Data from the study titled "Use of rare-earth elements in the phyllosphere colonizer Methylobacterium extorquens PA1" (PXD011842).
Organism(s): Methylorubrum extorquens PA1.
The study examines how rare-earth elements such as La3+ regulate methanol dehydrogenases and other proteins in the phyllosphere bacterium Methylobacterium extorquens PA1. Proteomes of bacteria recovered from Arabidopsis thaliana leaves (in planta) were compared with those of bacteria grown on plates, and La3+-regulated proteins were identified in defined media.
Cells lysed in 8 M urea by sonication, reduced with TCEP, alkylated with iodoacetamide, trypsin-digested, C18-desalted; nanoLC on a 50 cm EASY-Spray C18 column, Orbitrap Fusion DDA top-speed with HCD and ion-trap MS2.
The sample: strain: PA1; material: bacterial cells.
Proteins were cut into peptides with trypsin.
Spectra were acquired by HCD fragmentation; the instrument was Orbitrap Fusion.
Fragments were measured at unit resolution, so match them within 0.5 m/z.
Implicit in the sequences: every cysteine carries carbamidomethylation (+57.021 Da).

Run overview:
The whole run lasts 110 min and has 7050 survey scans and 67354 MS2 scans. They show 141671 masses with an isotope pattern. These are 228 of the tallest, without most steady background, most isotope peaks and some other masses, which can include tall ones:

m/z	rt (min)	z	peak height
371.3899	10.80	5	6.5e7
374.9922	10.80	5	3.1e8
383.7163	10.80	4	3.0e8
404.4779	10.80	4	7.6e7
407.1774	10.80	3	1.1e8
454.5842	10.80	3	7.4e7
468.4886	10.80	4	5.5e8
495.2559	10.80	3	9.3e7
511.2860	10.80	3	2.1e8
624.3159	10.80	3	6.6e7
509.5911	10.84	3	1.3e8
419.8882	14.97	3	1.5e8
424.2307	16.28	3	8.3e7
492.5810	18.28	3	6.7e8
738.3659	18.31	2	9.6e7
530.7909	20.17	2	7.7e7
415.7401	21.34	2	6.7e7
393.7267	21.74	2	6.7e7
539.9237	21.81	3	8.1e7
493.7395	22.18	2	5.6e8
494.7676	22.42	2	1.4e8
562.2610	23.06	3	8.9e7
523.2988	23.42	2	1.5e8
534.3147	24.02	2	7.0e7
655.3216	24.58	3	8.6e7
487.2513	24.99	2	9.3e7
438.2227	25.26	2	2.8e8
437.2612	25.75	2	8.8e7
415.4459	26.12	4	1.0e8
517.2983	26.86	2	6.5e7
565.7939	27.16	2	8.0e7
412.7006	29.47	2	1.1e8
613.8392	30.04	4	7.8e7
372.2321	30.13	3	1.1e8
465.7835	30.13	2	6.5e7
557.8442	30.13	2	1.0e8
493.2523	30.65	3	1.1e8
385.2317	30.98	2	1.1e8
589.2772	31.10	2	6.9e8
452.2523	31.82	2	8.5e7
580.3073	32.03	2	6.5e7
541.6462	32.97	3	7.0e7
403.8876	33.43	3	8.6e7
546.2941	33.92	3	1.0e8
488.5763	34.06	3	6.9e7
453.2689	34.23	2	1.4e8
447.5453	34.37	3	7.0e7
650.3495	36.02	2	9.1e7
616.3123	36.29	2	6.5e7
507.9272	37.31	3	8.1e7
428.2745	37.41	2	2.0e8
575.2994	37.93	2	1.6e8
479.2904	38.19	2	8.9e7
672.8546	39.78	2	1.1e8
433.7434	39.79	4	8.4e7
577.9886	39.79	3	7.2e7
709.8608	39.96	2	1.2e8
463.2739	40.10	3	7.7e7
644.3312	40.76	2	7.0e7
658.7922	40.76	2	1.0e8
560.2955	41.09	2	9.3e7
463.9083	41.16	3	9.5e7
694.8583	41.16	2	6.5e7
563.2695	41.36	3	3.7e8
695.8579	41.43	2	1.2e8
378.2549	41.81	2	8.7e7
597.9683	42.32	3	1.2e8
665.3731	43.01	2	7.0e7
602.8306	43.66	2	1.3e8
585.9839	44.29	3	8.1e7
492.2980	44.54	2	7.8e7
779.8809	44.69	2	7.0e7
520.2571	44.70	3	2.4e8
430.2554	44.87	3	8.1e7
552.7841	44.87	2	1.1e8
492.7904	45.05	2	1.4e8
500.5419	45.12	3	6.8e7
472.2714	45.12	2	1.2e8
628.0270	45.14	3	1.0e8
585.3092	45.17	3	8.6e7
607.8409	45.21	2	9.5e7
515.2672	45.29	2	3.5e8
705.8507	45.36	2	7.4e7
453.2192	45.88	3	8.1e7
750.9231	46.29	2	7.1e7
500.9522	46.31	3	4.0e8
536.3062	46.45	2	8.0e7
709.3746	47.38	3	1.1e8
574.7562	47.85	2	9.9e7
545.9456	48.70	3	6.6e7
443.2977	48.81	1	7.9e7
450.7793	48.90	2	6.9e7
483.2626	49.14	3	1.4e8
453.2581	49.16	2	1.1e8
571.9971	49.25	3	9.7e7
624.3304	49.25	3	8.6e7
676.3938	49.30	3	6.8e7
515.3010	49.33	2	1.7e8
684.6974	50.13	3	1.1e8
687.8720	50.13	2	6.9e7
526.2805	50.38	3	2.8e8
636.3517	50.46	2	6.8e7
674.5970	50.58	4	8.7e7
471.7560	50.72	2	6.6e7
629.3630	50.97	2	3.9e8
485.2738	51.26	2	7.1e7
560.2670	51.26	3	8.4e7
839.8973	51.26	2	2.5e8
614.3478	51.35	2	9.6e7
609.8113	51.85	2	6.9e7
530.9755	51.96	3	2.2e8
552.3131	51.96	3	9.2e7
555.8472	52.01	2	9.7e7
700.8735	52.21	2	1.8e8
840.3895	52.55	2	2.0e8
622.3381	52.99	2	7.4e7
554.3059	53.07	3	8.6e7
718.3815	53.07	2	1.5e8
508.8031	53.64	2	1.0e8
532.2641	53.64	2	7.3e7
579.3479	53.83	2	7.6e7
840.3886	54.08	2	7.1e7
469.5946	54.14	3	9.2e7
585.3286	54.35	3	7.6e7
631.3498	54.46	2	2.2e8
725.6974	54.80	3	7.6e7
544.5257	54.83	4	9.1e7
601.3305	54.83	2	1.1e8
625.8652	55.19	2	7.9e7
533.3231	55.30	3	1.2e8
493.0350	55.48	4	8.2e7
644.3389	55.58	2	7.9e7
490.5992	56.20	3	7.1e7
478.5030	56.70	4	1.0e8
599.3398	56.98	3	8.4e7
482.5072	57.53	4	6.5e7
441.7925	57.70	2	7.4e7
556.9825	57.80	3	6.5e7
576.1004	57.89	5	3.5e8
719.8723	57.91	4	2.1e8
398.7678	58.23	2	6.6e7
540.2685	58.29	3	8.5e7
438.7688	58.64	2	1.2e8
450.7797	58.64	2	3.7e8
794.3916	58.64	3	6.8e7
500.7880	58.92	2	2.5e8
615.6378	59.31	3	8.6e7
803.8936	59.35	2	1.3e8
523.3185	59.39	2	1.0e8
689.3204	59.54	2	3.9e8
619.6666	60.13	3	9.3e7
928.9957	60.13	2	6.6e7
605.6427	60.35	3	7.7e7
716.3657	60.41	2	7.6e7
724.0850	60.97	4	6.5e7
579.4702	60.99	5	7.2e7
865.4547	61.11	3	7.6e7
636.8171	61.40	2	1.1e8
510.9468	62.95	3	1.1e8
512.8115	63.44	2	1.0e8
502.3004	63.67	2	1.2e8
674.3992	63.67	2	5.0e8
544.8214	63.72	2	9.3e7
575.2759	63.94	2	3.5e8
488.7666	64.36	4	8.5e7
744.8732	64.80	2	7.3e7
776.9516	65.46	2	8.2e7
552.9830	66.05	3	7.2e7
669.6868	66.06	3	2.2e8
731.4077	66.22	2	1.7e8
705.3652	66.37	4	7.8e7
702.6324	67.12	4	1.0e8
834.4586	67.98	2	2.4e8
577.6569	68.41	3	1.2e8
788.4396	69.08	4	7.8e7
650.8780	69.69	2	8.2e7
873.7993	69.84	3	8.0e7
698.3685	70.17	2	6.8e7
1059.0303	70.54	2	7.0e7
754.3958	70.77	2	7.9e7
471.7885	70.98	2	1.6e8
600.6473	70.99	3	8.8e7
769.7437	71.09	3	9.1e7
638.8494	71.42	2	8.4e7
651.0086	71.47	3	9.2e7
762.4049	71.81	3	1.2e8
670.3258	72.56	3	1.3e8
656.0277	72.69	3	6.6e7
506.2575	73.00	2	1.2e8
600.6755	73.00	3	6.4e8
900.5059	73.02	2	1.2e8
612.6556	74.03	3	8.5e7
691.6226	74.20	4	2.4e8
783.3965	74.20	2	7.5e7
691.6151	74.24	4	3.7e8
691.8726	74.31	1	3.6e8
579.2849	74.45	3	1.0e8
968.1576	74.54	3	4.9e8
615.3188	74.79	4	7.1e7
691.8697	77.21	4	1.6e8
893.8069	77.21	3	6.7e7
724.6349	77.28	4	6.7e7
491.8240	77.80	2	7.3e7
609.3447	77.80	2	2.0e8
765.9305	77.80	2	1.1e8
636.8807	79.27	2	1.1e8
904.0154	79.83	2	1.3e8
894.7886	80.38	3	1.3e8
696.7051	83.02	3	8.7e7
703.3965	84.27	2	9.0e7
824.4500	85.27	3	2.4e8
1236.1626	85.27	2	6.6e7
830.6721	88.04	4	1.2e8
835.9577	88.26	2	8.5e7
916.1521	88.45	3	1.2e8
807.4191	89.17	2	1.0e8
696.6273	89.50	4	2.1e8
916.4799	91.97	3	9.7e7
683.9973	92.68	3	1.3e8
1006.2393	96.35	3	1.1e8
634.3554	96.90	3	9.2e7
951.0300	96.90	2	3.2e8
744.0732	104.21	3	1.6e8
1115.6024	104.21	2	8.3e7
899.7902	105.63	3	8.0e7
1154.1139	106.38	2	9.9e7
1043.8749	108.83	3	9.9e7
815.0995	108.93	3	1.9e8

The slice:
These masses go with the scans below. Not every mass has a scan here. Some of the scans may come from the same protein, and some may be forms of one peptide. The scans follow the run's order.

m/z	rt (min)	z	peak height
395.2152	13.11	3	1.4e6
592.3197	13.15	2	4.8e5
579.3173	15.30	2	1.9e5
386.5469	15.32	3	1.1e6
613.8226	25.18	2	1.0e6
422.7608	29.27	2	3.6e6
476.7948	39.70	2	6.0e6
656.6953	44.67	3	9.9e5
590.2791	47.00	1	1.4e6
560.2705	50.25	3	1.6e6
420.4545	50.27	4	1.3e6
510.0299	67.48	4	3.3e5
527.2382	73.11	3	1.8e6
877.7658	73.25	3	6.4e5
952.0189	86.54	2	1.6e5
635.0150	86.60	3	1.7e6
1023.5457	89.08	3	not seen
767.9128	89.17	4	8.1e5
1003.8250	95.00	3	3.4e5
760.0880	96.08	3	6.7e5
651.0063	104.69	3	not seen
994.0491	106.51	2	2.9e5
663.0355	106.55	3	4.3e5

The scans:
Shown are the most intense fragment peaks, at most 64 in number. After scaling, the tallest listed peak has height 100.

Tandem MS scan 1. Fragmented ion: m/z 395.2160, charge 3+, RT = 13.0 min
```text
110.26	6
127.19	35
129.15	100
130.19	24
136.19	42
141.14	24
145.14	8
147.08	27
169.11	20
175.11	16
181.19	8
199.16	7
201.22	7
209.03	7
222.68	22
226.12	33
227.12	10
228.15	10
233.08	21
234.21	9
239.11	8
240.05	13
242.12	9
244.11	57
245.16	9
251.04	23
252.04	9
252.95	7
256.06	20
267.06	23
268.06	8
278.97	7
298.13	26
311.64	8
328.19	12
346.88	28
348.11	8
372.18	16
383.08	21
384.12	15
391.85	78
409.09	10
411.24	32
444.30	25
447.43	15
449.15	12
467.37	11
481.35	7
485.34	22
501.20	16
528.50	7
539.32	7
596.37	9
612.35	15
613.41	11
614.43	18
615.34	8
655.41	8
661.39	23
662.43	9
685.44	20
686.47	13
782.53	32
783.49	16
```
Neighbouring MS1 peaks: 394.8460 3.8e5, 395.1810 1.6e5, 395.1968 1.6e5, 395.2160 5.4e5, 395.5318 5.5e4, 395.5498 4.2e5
Proposed peptides:
1. GAGSEPAEIKPK: 99%
Peak identities: 129.15: b2 or y1-H2O | 147.08: y1 | 226.12: y2-H2O | 244.11: y2 | 372.18: y3 | 391.85: y7++ | 467.37: y4-H2O | 485.34: y4 | 528.50: y10++ | 596.37: y5-H2O | 614.43: y5 | 615.34: y5 isotope | 685.44: y6 | 782.53: y7 | 783.49: y7 isotope

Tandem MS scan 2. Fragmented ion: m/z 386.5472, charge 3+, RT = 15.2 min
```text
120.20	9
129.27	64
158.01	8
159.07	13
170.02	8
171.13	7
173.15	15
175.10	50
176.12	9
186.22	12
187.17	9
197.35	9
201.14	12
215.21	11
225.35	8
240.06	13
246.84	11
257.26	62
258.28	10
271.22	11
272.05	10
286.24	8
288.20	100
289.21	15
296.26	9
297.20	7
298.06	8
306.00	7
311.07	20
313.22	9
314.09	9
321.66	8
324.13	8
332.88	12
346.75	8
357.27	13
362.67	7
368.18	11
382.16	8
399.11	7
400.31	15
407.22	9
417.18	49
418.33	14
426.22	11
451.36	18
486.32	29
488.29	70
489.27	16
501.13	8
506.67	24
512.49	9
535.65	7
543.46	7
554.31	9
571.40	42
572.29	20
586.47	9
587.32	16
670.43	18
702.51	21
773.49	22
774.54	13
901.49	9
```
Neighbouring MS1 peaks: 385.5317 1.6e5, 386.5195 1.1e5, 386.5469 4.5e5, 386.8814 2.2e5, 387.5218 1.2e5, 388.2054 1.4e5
Proposed peptides:
1. AGQKADVAEIR: 99%
Peak identities: 129.27: b2 | 175.10: y1 | 257.26: b3 | 271.22: y2-NH3 | 286.24: b6++ | 288.20: y2 | 368.18: b4-NH3 | 400.31: y3-NH3 | 417.18: y3 | 418.33: y3 isotope | 451.36: y8++ | 488.29: y4 | 489.27: y4 isotope | 571.40: b6 | 572.29: b6 isotope | 587.32: y5 | 670.43: b7 | 702.51: y6 | 773.49: y7 | 774.54: y7 isotope | 901.49: y8

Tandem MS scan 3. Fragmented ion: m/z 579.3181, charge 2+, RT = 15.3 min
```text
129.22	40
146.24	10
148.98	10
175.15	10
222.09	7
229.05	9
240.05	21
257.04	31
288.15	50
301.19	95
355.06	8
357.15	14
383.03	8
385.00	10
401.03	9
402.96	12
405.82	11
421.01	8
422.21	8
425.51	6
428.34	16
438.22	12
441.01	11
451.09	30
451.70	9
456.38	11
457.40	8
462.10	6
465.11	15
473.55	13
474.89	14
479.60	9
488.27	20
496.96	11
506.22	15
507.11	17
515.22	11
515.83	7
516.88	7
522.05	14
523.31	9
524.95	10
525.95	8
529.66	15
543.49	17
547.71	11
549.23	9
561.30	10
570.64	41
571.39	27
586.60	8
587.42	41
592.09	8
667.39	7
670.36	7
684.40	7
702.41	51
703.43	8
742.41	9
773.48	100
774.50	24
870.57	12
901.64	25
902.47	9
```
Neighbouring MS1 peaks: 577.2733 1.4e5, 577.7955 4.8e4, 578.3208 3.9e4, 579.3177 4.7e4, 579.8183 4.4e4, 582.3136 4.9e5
Same neutral mass as scan 2, at another charge and at about the same time. The peaks in common include that scan's b7, y1, y2, y4, y5, y6, y7 and y8.
Proposed peptides:
1. AGQKADVAEIR: 99%
Peak identities: 129.22: b2 | 175.15: y1 | 240.05: b3-NH3 | 257.04: b3 | 288.15: y2 | 438.22: b5-H2O | 456.38: b5 | 488.27: y4 | 570.64: p-H2O++ | 587.42: y5 | 670.36: b7 | 684.40: y6-H2O | 702.41: y6 | 703.43: y6 isotope | 773.48: y7 | 774.50: y7 isotope | 870.57: b9 | 901.64: y8 | 902.47: y8 isotope

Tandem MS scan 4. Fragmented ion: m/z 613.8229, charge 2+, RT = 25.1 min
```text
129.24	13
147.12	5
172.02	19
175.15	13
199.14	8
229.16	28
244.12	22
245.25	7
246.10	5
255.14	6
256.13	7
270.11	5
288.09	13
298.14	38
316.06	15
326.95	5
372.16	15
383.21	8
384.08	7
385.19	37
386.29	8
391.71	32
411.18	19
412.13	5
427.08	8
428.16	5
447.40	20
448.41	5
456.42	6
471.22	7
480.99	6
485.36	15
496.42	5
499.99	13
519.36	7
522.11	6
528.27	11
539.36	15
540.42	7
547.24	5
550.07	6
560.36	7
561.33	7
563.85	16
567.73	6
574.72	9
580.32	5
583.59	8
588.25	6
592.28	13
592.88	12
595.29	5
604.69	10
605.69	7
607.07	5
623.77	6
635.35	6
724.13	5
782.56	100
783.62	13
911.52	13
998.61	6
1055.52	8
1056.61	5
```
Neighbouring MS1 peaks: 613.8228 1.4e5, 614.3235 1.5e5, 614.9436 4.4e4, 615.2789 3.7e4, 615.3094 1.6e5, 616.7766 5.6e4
Against scan 1, the neutral mass is about 43.01 Da heavier. Recurring here: that scan's y1, y2, y3, y4, y7, y7++ and y10++.
Proposed peptides:
1. (+43.01)-GAGSEPAEIKPK: 85%
Peak identities: 147.12: y1 | 172.02: b2 | 229.16: b3 | 244.12: y2 | 288.09: a4 | 298.14: b4-H2O | 316.06: b4 | 372.16: y3 | 391.71: y7++ | 427.08: b5-H2O | 447.40: y8-H2O++ | 456.42: y8++ | 485.36: y4 | 499.99: y9++ | 528.27: y10++ | 563.85: y11++ | 595.29: b7-H2O | 604.69: p-H2O++ | 782.56: y7 | 783.62: y7 isotope | 911.52: y8 | 998.61: y9 | 1055.52: y10 | 1056.61: y10 isotope

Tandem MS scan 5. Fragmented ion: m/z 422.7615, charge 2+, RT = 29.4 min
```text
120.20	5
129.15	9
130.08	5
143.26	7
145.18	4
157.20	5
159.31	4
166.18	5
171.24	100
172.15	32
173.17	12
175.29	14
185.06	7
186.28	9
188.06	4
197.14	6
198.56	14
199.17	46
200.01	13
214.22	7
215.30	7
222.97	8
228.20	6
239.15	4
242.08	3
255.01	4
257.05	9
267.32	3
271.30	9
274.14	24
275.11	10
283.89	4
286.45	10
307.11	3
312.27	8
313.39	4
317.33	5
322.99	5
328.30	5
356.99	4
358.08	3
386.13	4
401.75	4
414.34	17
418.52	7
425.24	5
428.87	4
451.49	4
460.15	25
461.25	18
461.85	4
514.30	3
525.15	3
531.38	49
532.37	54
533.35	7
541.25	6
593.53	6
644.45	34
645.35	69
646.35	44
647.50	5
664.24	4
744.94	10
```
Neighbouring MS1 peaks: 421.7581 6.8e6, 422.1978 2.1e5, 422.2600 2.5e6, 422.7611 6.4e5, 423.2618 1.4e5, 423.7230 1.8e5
Proposed peptides: no reliable match

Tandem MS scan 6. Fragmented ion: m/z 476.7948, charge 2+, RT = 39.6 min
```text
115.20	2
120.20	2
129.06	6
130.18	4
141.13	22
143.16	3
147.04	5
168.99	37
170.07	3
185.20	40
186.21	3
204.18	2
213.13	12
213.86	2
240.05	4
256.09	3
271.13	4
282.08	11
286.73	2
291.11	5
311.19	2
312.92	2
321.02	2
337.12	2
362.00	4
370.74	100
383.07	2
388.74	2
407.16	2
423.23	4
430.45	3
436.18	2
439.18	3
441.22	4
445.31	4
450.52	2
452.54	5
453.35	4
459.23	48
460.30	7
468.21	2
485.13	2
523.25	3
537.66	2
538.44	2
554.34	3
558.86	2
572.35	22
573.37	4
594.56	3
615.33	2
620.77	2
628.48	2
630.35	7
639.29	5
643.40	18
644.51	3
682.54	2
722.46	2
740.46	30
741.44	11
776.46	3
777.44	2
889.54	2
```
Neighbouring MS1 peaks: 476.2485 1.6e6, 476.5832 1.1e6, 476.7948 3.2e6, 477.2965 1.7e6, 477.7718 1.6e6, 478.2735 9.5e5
Proposed peptides:
1. IVPALPASGK: 99%
Peak identities: 129.06: y1-H2O | 147.04: y1 | 185.20: a2 | 213.13: b2 | 282.08: a3 | 291.11: y3 | 370.74: y8++ | 441.22: y5-H2O | 459.23: y5 | 460.30: y5 isotope | 554.34: y6-H2O | 572.35: y6 | 643.40: y7 | 740.46: y8 | 741.44: y8 isotope

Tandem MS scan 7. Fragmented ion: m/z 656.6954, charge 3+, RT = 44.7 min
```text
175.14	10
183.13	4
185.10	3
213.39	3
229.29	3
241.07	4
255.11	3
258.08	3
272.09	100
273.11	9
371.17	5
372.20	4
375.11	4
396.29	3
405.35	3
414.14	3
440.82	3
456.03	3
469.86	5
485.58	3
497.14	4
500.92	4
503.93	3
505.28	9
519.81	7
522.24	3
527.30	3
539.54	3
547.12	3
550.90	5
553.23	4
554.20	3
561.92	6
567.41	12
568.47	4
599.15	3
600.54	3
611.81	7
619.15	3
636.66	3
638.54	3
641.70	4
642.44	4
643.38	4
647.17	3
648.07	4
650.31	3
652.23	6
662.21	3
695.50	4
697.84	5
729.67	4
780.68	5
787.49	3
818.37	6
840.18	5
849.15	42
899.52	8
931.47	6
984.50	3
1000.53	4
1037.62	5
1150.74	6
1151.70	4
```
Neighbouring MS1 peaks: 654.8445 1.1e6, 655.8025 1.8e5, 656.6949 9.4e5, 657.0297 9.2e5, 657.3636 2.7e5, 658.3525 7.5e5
Proposed peptides:
1. DYIVPYAFVTSLAAALPR picked at isotope +1: 60%
Peak identities: 175.14: y1 | 272.09: y2 | 527.30: y5 | 899.52: y9

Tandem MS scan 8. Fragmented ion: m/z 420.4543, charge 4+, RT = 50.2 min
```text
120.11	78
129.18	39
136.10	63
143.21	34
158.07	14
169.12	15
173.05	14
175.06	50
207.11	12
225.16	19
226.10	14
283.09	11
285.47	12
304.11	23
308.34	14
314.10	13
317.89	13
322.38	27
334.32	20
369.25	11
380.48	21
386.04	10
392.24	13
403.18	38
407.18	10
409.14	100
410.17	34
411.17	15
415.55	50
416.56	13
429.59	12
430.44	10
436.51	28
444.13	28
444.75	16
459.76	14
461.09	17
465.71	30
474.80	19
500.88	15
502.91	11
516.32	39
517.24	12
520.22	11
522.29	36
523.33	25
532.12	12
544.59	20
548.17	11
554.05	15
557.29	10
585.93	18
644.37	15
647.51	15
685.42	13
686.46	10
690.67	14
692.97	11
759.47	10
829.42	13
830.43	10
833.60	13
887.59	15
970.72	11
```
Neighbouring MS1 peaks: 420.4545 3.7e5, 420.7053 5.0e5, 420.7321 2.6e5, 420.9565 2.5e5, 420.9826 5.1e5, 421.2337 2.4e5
Proposed peptides:
1. EGLSGEHHFYISFR: 99%
Peak identities: 120.11: imm F | 136.10: imm Y | 158.07: y1-NH3 | 175.06: y1 | 304.11: y2-H2O | 409.14: y3 | 410.17: y3 isotope | 444.13: b5 | 522.29: y4 | 554.05: y8++ | 685.42: y5

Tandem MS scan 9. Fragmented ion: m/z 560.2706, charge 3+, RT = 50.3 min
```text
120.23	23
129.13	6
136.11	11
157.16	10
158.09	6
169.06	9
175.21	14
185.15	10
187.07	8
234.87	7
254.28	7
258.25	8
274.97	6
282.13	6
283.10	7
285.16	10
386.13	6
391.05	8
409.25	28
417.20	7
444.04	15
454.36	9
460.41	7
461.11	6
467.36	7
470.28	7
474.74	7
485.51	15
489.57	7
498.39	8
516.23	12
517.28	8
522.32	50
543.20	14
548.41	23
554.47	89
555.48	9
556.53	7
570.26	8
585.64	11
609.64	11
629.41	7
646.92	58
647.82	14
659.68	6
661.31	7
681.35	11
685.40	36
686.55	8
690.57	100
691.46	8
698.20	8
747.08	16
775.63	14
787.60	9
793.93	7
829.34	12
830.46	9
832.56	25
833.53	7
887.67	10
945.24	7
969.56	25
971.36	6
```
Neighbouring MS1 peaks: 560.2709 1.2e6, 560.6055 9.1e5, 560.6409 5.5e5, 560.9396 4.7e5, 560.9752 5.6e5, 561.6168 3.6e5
Same neutral mass as scan 8, in a different charge state and at about the same time. Shared peaks include scan 8's y1, y3, y4 and y5.
Proposed peptides:
1. EGLSGEHHFYISFR: 99%
Peak identities: 120.23: imm F | 136.11: imm Y | 157.16: y1-H2O | 169.06: b2-H2O | 175.21: y1 | 187.07: b2 | 282.13: b3-H2O | 409.25: y3 | 485.51: y7++ | 522.32: y4 | 554.47: p-H2O+++ | 570.26: b10-H2O++ | 646.92: y10++ | 681.35: y11-H2O++ | 685.40: y5 | 686.55: y5 isotope | 690.57: y11++ | 747.08: y12++ | 775.63: y13++ | 829.34: b8-H2O | 832.56: y6 | 833.53: y6 isotope | 969.56: y7

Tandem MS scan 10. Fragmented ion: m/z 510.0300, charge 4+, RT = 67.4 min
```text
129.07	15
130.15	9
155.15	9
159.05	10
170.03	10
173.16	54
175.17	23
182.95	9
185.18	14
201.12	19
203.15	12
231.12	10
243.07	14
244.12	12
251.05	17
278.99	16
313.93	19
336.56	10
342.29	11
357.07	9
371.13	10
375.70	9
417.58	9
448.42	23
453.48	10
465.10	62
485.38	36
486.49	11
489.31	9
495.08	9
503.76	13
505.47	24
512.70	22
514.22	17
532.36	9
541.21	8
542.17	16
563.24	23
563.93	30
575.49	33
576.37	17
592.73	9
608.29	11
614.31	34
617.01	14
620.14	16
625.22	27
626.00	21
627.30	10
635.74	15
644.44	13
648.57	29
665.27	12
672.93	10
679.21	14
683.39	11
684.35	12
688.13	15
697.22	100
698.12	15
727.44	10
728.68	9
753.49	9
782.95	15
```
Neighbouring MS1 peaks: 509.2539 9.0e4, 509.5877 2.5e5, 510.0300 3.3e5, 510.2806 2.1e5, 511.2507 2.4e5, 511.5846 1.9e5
Proposed peptides:
1. SLTTEIPGITELVGHAKDR: 99%
Peak identities: 173.16: a2 | 175.17: y1 | 201.12: b2 | 465.10: y13+++ | 489.31: y4 | 512.70: y9++ | 514.22: b5-H2O | 532.36: b5 | 620.14: y11++ | 627.30: b6-H2O | 648.57: y12++ | 683.39: y6 | 697.22: y13++ | 753.49: y14++

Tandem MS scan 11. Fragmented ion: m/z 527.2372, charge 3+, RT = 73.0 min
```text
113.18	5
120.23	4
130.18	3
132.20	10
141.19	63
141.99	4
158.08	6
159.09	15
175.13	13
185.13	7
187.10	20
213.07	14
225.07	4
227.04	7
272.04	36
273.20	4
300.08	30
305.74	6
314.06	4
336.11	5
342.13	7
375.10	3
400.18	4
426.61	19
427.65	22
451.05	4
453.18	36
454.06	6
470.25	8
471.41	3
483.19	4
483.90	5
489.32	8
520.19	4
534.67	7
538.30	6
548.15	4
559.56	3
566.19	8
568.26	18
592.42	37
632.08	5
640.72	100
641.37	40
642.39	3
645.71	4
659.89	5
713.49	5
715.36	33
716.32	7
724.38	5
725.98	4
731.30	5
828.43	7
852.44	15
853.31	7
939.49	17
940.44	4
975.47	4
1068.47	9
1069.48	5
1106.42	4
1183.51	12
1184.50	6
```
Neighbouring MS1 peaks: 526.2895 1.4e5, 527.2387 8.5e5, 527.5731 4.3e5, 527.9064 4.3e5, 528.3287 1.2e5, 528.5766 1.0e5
Proposed peptides:
1. LWPDESHFDFMR: 99%
Peak identities: 120.23: imm F | 158.08: y1-NH3 | 159.09: imm W | 175.13: y1 | 300.08: b2 | 426.61: y6++ | 427.65: y10+++ | 453.18: y3 | 454.06: y3 isotope | 470.25: y7++ | 534.67: y8++ | 568.26: y4 | 592.42: y9++ | 640.72: y10++ | 715.36: y5 | 716.32: y5 isotope | 852.44: y6 | 853.31: y6 isotope | 939.49: y7 | 940.44: y7 isotope | 1068.47: y8 | 1069.48: y8 isotope | 1183.51: y9 | 1184.50: y9 isotope

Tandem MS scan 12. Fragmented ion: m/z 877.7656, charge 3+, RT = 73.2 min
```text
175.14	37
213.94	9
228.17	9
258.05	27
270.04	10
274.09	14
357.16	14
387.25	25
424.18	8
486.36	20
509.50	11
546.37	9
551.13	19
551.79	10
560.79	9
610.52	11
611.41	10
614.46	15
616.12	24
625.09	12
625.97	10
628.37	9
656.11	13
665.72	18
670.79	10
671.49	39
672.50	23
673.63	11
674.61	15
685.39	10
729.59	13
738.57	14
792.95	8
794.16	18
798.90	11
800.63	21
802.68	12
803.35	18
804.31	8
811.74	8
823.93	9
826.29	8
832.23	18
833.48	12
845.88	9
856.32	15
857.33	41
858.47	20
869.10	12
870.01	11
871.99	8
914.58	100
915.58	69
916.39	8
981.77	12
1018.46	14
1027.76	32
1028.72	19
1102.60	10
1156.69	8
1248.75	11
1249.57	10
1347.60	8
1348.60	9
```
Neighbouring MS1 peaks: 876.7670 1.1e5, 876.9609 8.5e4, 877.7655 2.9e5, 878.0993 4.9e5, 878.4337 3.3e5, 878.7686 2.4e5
Proposed peptides:
1. HTANGFGFGETEVQELGGEGQVLVR: 99%
Peak identities: 175.14: y1 | 274.09: y2 | 387.25: y3 | 424.18: b4 | 486.36: y4 | 614.46: y5 | 625.09: b12++ | 628.37: b6 | 671.49: y6 | 674.61: b13++ | 685.39: b7 | 729.59: b14-H2O++ | 738.57: b14++ | 800.63: y7 | 803.35: b15++ | 832.23: b8 | 857.33: y8 | 858.47: y8 isotope | 914.58: y9 | 915.58: y9 isotope | 1018.46: b10 | 1027.76: y10 | 1028.72: y10 isotope | 1156.69: y11 | 1347.60: b13

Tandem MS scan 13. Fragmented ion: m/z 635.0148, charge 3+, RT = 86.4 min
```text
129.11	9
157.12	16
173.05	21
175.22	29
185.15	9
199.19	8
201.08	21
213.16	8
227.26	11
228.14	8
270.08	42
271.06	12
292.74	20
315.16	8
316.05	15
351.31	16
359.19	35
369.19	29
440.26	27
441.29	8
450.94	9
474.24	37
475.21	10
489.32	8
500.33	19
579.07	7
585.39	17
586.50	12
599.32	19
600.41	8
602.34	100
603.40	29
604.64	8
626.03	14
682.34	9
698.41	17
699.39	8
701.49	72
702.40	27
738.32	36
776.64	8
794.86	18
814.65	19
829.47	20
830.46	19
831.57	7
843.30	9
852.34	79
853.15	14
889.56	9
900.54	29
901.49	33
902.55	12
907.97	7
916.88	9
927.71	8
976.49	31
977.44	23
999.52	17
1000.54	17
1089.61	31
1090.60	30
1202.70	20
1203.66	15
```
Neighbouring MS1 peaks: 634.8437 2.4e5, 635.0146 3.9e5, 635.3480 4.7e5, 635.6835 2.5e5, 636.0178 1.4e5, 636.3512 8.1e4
Proposed peptides:
1. AEDLIRYDLLVQDALR: 99%
Peak identities: 157.12: y1-H2O | 173.05: a2 | 175.22: y1 | 201.08: b2 | 316.05: b3 | 351.31: y6++ | 359.19: y3 | 474.24: y4 | 475.21: y4 isotope | 602.34: y5 | 698.41: b6 | 699.39: b6 isotope | 701.49: y6 | 702.40: y6 isotope | 738.32: y12++ | 794.86: y13++ | 852.34: y14++ | 916.88: y15++ | 927.71: y8 | 976.49: b8 | 977.44: b8 isotope | 1089.61: b9 | 1202.70: b10 | 1203.66: b10 isotope

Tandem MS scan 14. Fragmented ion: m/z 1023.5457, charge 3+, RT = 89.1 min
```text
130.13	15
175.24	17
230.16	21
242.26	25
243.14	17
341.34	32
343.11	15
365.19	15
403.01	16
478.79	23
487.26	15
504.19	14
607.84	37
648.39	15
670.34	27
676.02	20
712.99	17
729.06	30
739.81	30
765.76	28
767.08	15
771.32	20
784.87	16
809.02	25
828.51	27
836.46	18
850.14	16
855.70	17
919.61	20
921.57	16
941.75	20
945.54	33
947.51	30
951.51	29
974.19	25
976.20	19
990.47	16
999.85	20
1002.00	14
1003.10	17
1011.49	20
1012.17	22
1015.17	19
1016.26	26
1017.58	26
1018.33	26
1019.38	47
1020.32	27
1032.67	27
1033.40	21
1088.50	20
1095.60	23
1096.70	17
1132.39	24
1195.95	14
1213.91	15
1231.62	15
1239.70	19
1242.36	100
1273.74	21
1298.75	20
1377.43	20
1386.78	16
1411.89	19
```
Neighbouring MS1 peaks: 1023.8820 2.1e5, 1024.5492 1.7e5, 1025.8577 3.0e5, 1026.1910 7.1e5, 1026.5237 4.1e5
Proposed peptides:
1. TQQDLGYAQLLKPLIGDPLKATDADIDR: 99%
Peak identities: 175.24: y1 | 230.16: b2 | 607.84: y11++ | 729.06: b13++ | 855.70: y16++ | 947.51: y26+++ | 976.20: y18++ | 1017.58: p-H2O+++ | 1032.67: y19++ | 1033.40: b19++ | 1132.39: y21++ | 1213.91: y22++ | 1231.62: b11 | 1242.36: y23++ | 1298.75: y24++ | 1386.78: y13

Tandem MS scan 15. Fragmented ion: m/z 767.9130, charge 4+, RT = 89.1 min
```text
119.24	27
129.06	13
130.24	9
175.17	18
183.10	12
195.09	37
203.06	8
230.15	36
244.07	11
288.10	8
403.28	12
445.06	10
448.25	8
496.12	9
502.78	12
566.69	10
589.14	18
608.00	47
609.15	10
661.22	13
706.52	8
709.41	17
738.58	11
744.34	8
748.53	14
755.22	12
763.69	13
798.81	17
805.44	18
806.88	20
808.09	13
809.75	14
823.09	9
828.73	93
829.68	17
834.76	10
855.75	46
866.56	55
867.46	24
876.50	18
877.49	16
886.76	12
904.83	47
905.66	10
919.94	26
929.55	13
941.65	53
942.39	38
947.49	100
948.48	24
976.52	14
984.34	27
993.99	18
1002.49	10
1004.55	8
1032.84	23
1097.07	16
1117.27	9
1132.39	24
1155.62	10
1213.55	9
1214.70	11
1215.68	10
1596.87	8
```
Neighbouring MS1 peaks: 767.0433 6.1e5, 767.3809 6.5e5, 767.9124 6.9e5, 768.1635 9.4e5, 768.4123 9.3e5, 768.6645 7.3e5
Same neutral mass as scan 14, in a different charge state and at about the same time. Shared peaks include that scan's b2, y1, y11++, y16++, y19++, y21++ and y26+++.
Proposed peptides:
1. TQQDLGYAQLLKPLIGDPLKATDADIDR: 99%
Peak identities: 175.17: y1 | 230.15: b2 | 403.28: y3 | 502.78: y9++ | 608.00: y11++ | 755.22: y21+++ | 763.69: p-H2O++++ | 805.44: y7 | 806.88: y15++ | 809.75: y22+++ | 828.73: y23+++ | 855.75: y16++ | 866.56: y24+++ | 876.50: y8 | 904.83: y25+++ | 947.49: y26+++ | 976.52: b18++ or y18++ | 1004.55: y9 | 1032.84: y19++ | 1097.07: b20++ or y20++ | 1132.39: y21++ | 1214.70: y11 | 1215.68: y11 isotope

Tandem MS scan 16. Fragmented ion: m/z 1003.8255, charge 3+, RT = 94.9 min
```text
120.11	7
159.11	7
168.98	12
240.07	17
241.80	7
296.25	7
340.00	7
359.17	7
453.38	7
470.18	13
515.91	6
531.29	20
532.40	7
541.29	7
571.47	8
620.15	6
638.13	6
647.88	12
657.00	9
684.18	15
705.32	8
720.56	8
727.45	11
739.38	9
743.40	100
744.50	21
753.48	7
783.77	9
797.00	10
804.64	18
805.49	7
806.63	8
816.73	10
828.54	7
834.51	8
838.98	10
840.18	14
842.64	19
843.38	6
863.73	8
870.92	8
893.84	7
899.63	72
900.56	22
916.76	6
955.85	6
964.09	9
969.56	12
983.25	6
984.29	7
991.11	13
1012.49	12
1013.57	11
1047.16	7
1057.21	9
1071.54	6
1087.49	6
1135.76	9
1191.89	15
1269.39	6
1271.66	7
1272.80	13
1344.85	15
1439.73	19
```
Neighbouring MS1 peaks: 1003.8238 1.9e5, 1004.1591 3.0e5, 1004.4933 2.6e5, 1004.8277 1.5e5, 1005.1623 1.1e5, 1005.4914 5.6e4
Proposed peptides:
1. LAAMEAMWHTEPAPAAFTAIGVPDLENR: 80%
2. LAAMEAMWHTEPAPAAFTAVGIPDLENR: 5%
Different peptides fit this precursor.
Peak identities, assuming the first: 120.11: imm F | 159.11: imm W | 531.29: y4 | 532.40: y4 isotope | 720.56: b13++ | 743.40: y6 | 744.50: y6 isotope | 804.64: b15++ | 840.18: b16++ | 842.64: y7 | 899.63: y8 | 900.56: y8 isotope | 964.09: b18++ | 1012.49: y9 | 1047.16: b20-H2O++ | 1271.66: b11 | 1439.73: b13

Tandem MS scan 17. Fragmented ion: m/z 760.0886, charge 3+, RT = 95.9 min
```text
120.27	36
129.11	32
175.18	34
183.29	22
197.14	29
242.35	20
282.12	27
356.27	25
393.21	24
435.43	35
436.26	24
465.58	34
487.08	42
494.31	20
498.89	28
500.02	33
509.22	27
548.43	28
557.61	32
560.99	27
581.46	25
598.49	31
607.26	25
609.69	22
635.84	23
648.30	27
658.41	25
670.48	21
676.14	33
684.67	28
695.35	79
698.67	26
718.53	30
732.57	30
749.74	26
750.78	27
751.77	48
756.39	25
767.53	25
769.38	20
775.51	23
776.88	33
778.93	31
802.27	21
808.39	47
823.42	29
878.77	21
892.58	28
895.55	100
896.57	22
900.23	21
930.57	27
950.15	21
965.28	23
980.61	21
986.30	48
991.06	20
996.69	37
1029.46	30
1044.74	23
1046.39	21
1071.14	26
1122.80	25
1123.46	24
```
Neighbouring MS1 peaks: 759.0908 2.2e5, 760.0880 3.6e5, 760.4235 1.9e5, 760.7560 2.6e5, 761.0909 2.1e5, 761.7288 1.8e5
Proposed peptides:
1. YKTIPVVELLNLSINSTMSR: 99%
Peak identities: 175.18: y1 | 197.14: b3++ or y3++ | 393.21: y3 or b3 | 494.31: y4 | 581.46: y5 | 635.84: b11++ | 695.35: y6 | 808.39: y7 | 895.55: y8 | 896.57: y8 isotope | 930.57: b8

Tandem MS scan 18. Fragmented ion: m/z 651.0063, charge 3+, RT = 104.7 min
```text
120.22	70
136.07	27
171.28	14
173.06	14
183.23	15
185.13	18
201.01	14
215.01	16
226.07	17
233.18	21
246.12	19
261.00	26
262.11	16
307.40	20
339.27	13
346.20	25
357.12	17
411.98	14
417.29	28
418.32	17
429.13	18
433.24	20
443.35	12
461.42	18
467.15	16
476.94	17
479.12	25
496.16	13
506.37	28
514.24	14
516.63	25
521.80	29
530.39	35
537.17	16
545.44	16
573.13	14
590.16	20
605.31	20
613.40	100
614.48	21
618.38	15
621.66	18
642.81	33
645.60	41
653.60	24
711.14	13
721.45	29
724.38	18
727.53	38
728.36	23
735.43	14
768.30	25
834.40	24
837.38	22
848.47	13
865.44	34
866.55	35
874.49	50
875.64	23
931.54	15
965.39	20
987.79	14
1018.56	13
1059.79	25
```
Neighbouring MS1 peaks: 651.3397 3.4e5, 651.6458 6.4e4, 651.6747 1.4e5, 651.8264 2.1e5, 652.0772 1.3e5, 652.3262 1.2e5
Proposed peptides:
1. MEVTDFAAVIFNPVAQAK: 99%
Peak identities: 120.22: imm F | 233.18: a2 | 307.40: y6++ | 346.20: y3 | 417.29: y4 | 433.24: a4 or b8++ | 530.39: b10-H2O++ | 613.40: y6 | 614.48: y6 isotope | 727.53: y7 | 728.36: y7 isotope | 865.44: b8 | 874.49: y8 | 875.64: y8 isotope

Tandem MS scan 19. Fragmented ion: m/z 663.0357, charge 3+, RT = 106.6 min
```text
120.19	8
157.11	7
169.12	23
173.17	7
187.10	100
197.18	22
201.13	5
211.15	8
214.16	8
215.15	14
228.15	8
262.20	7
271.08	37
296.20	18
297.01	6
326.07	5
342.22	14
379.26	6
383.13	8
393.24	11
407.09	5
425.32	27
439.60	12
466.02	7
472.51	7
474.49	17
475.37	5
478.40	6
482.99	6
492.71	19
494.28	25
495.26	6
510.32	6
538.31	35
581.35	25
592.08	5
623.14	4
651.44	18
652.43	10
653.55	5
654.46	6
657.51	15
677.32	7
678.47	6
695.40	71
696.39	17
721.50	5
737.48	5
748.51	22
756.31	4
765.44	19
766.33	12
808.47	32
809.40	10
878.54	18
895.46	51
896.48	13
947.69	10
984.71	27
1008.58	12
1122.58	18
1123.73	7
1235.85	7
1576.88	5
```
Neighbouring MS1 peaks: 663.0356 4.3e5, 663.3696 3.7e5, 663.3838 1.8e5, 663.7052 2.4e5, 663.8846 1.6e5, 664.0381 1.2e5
Against scan 17, the neutral mass is about 291.16 Da lighter. Recurring here: that scan's y4, y5, y6, y7 and y8.
Proposed peptides:
1. TIPVVELLNLSINSTMSR: 99%
Peak identities: 157.11: y1-H2O | 187.10: a2 | 197.18: b2-H2O or y3++ | 215.15: b2 | 262.20: y2 | 393.24: y3 | 494.28: y4 | 495.26: y4 isotope | 510.32: b5 | 538.31: b10-H2O++ | 581.35: y5 | 677.32: y6-H2O | 695.40: y6 | 696.39: y6 isotope | 808.47: y7 | 809.40: y7 isotope | 895.46: y8 | 896.48: y8 isotope | 1008.58: y9 | 1122.58: y10 | 1123.73: y10 isotope | 1235.85: y11 | 1576.88: y14

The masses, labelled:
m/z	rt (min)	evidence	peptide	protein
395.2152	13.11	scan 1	GAGSEPAEIKPK	Stringent starvation protein B (A0AAX3W985)
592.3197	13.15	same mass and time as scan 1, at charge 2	GAGSEPAEIKPK	Stringent starvation protein B (A0AAX3W985)
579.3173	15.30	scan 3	AGQKADVAEIR	secF
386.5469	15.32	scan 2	AGQKADVAEIR	secF
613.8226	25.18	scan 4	(+43.01)-GAGSEPAEIKPK	Stringent starvation protein B (A0AAX3W985)
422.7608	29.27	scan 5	unknown	-
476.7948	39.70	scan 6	IVPALPASGK	Stringent starvation protein B (A0AAX3W985)
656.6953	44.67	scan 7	DYIVPYAFVTSLAAALPR picked at isotope +1 (uncertain)	-
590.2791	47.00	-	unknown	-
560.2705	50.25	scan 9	EGLSGEHHFYISFR	Stringent starvation protein B (A0AAX3W985)
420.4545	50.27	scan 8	EGLSGEHHFYISFR	Stringent starvation protein B (A0AAX3W985)
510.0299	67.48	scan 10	SLTTEIPGITELVGHAKDR	cydA
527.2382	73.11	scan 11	LWPDESHFDFMR	secF
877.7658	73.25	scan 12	HTANGFGFGETEVQELGGEGQVLVR	secF
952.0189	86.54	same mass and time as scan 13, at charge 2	AEDLIRYDLLVQDALR	Stringent starvation protein B (A0AAX3W985)
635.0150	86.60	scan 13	AEDLIRYDLLVQDALR	Stringent starvation protein B (A0AAX3W985)
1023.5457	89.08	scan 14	TQQDLGYAQLLKPLIGDPLKATDADIDR	cydA
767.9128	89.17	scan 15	TQQDLGYAQLLKPLIGDPLKATDADIDR	cydA
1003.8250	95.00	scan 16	LAAMEAMWHTEPAPAAFTAIGVPDLENR (uncertain)	cydA, if the peptide is right
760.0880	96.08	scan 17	YKTIPVVELLNLSINSTMSR	secF
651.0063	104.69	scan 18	MEVTDFAAVIFNPVAQAK	cydA
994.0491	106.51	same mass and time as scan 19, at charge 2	TIPVVELLNLSINSTMSR	secF
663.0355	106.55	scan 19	TIPVVELLNLSINSTMSR	secF

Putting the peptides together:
- Scans 1, 4, 6, 8, 9 and 13: 4 peptides of Stringent starvation protein B (KEC54_15005, A0AAX3W985, Methylorubrum extorquens). These scans cover residues 2-17, 30-43, 141-152 and 165-174 of its 217 residues.
- Scans 2, 3, 11, 12, 17 and 19: 5 peptides of Protein-export membrane protein SecF (secF, A0A1S1PA29, Methylorubrum extorquens). These scans cover residues 6-17, 60-95 and 222-241 of its 314 residues.
- Scans 10, 14, 15 and 18: 3 peptides of Cytochrome d terminal oxidase, subunit I (cydA, A0A2N9AVD9, Methylorubrum extorquens). These scans cover residues 168-185, 301-319 and 349-376 of its 529 residues. Scan 16 may belong here too.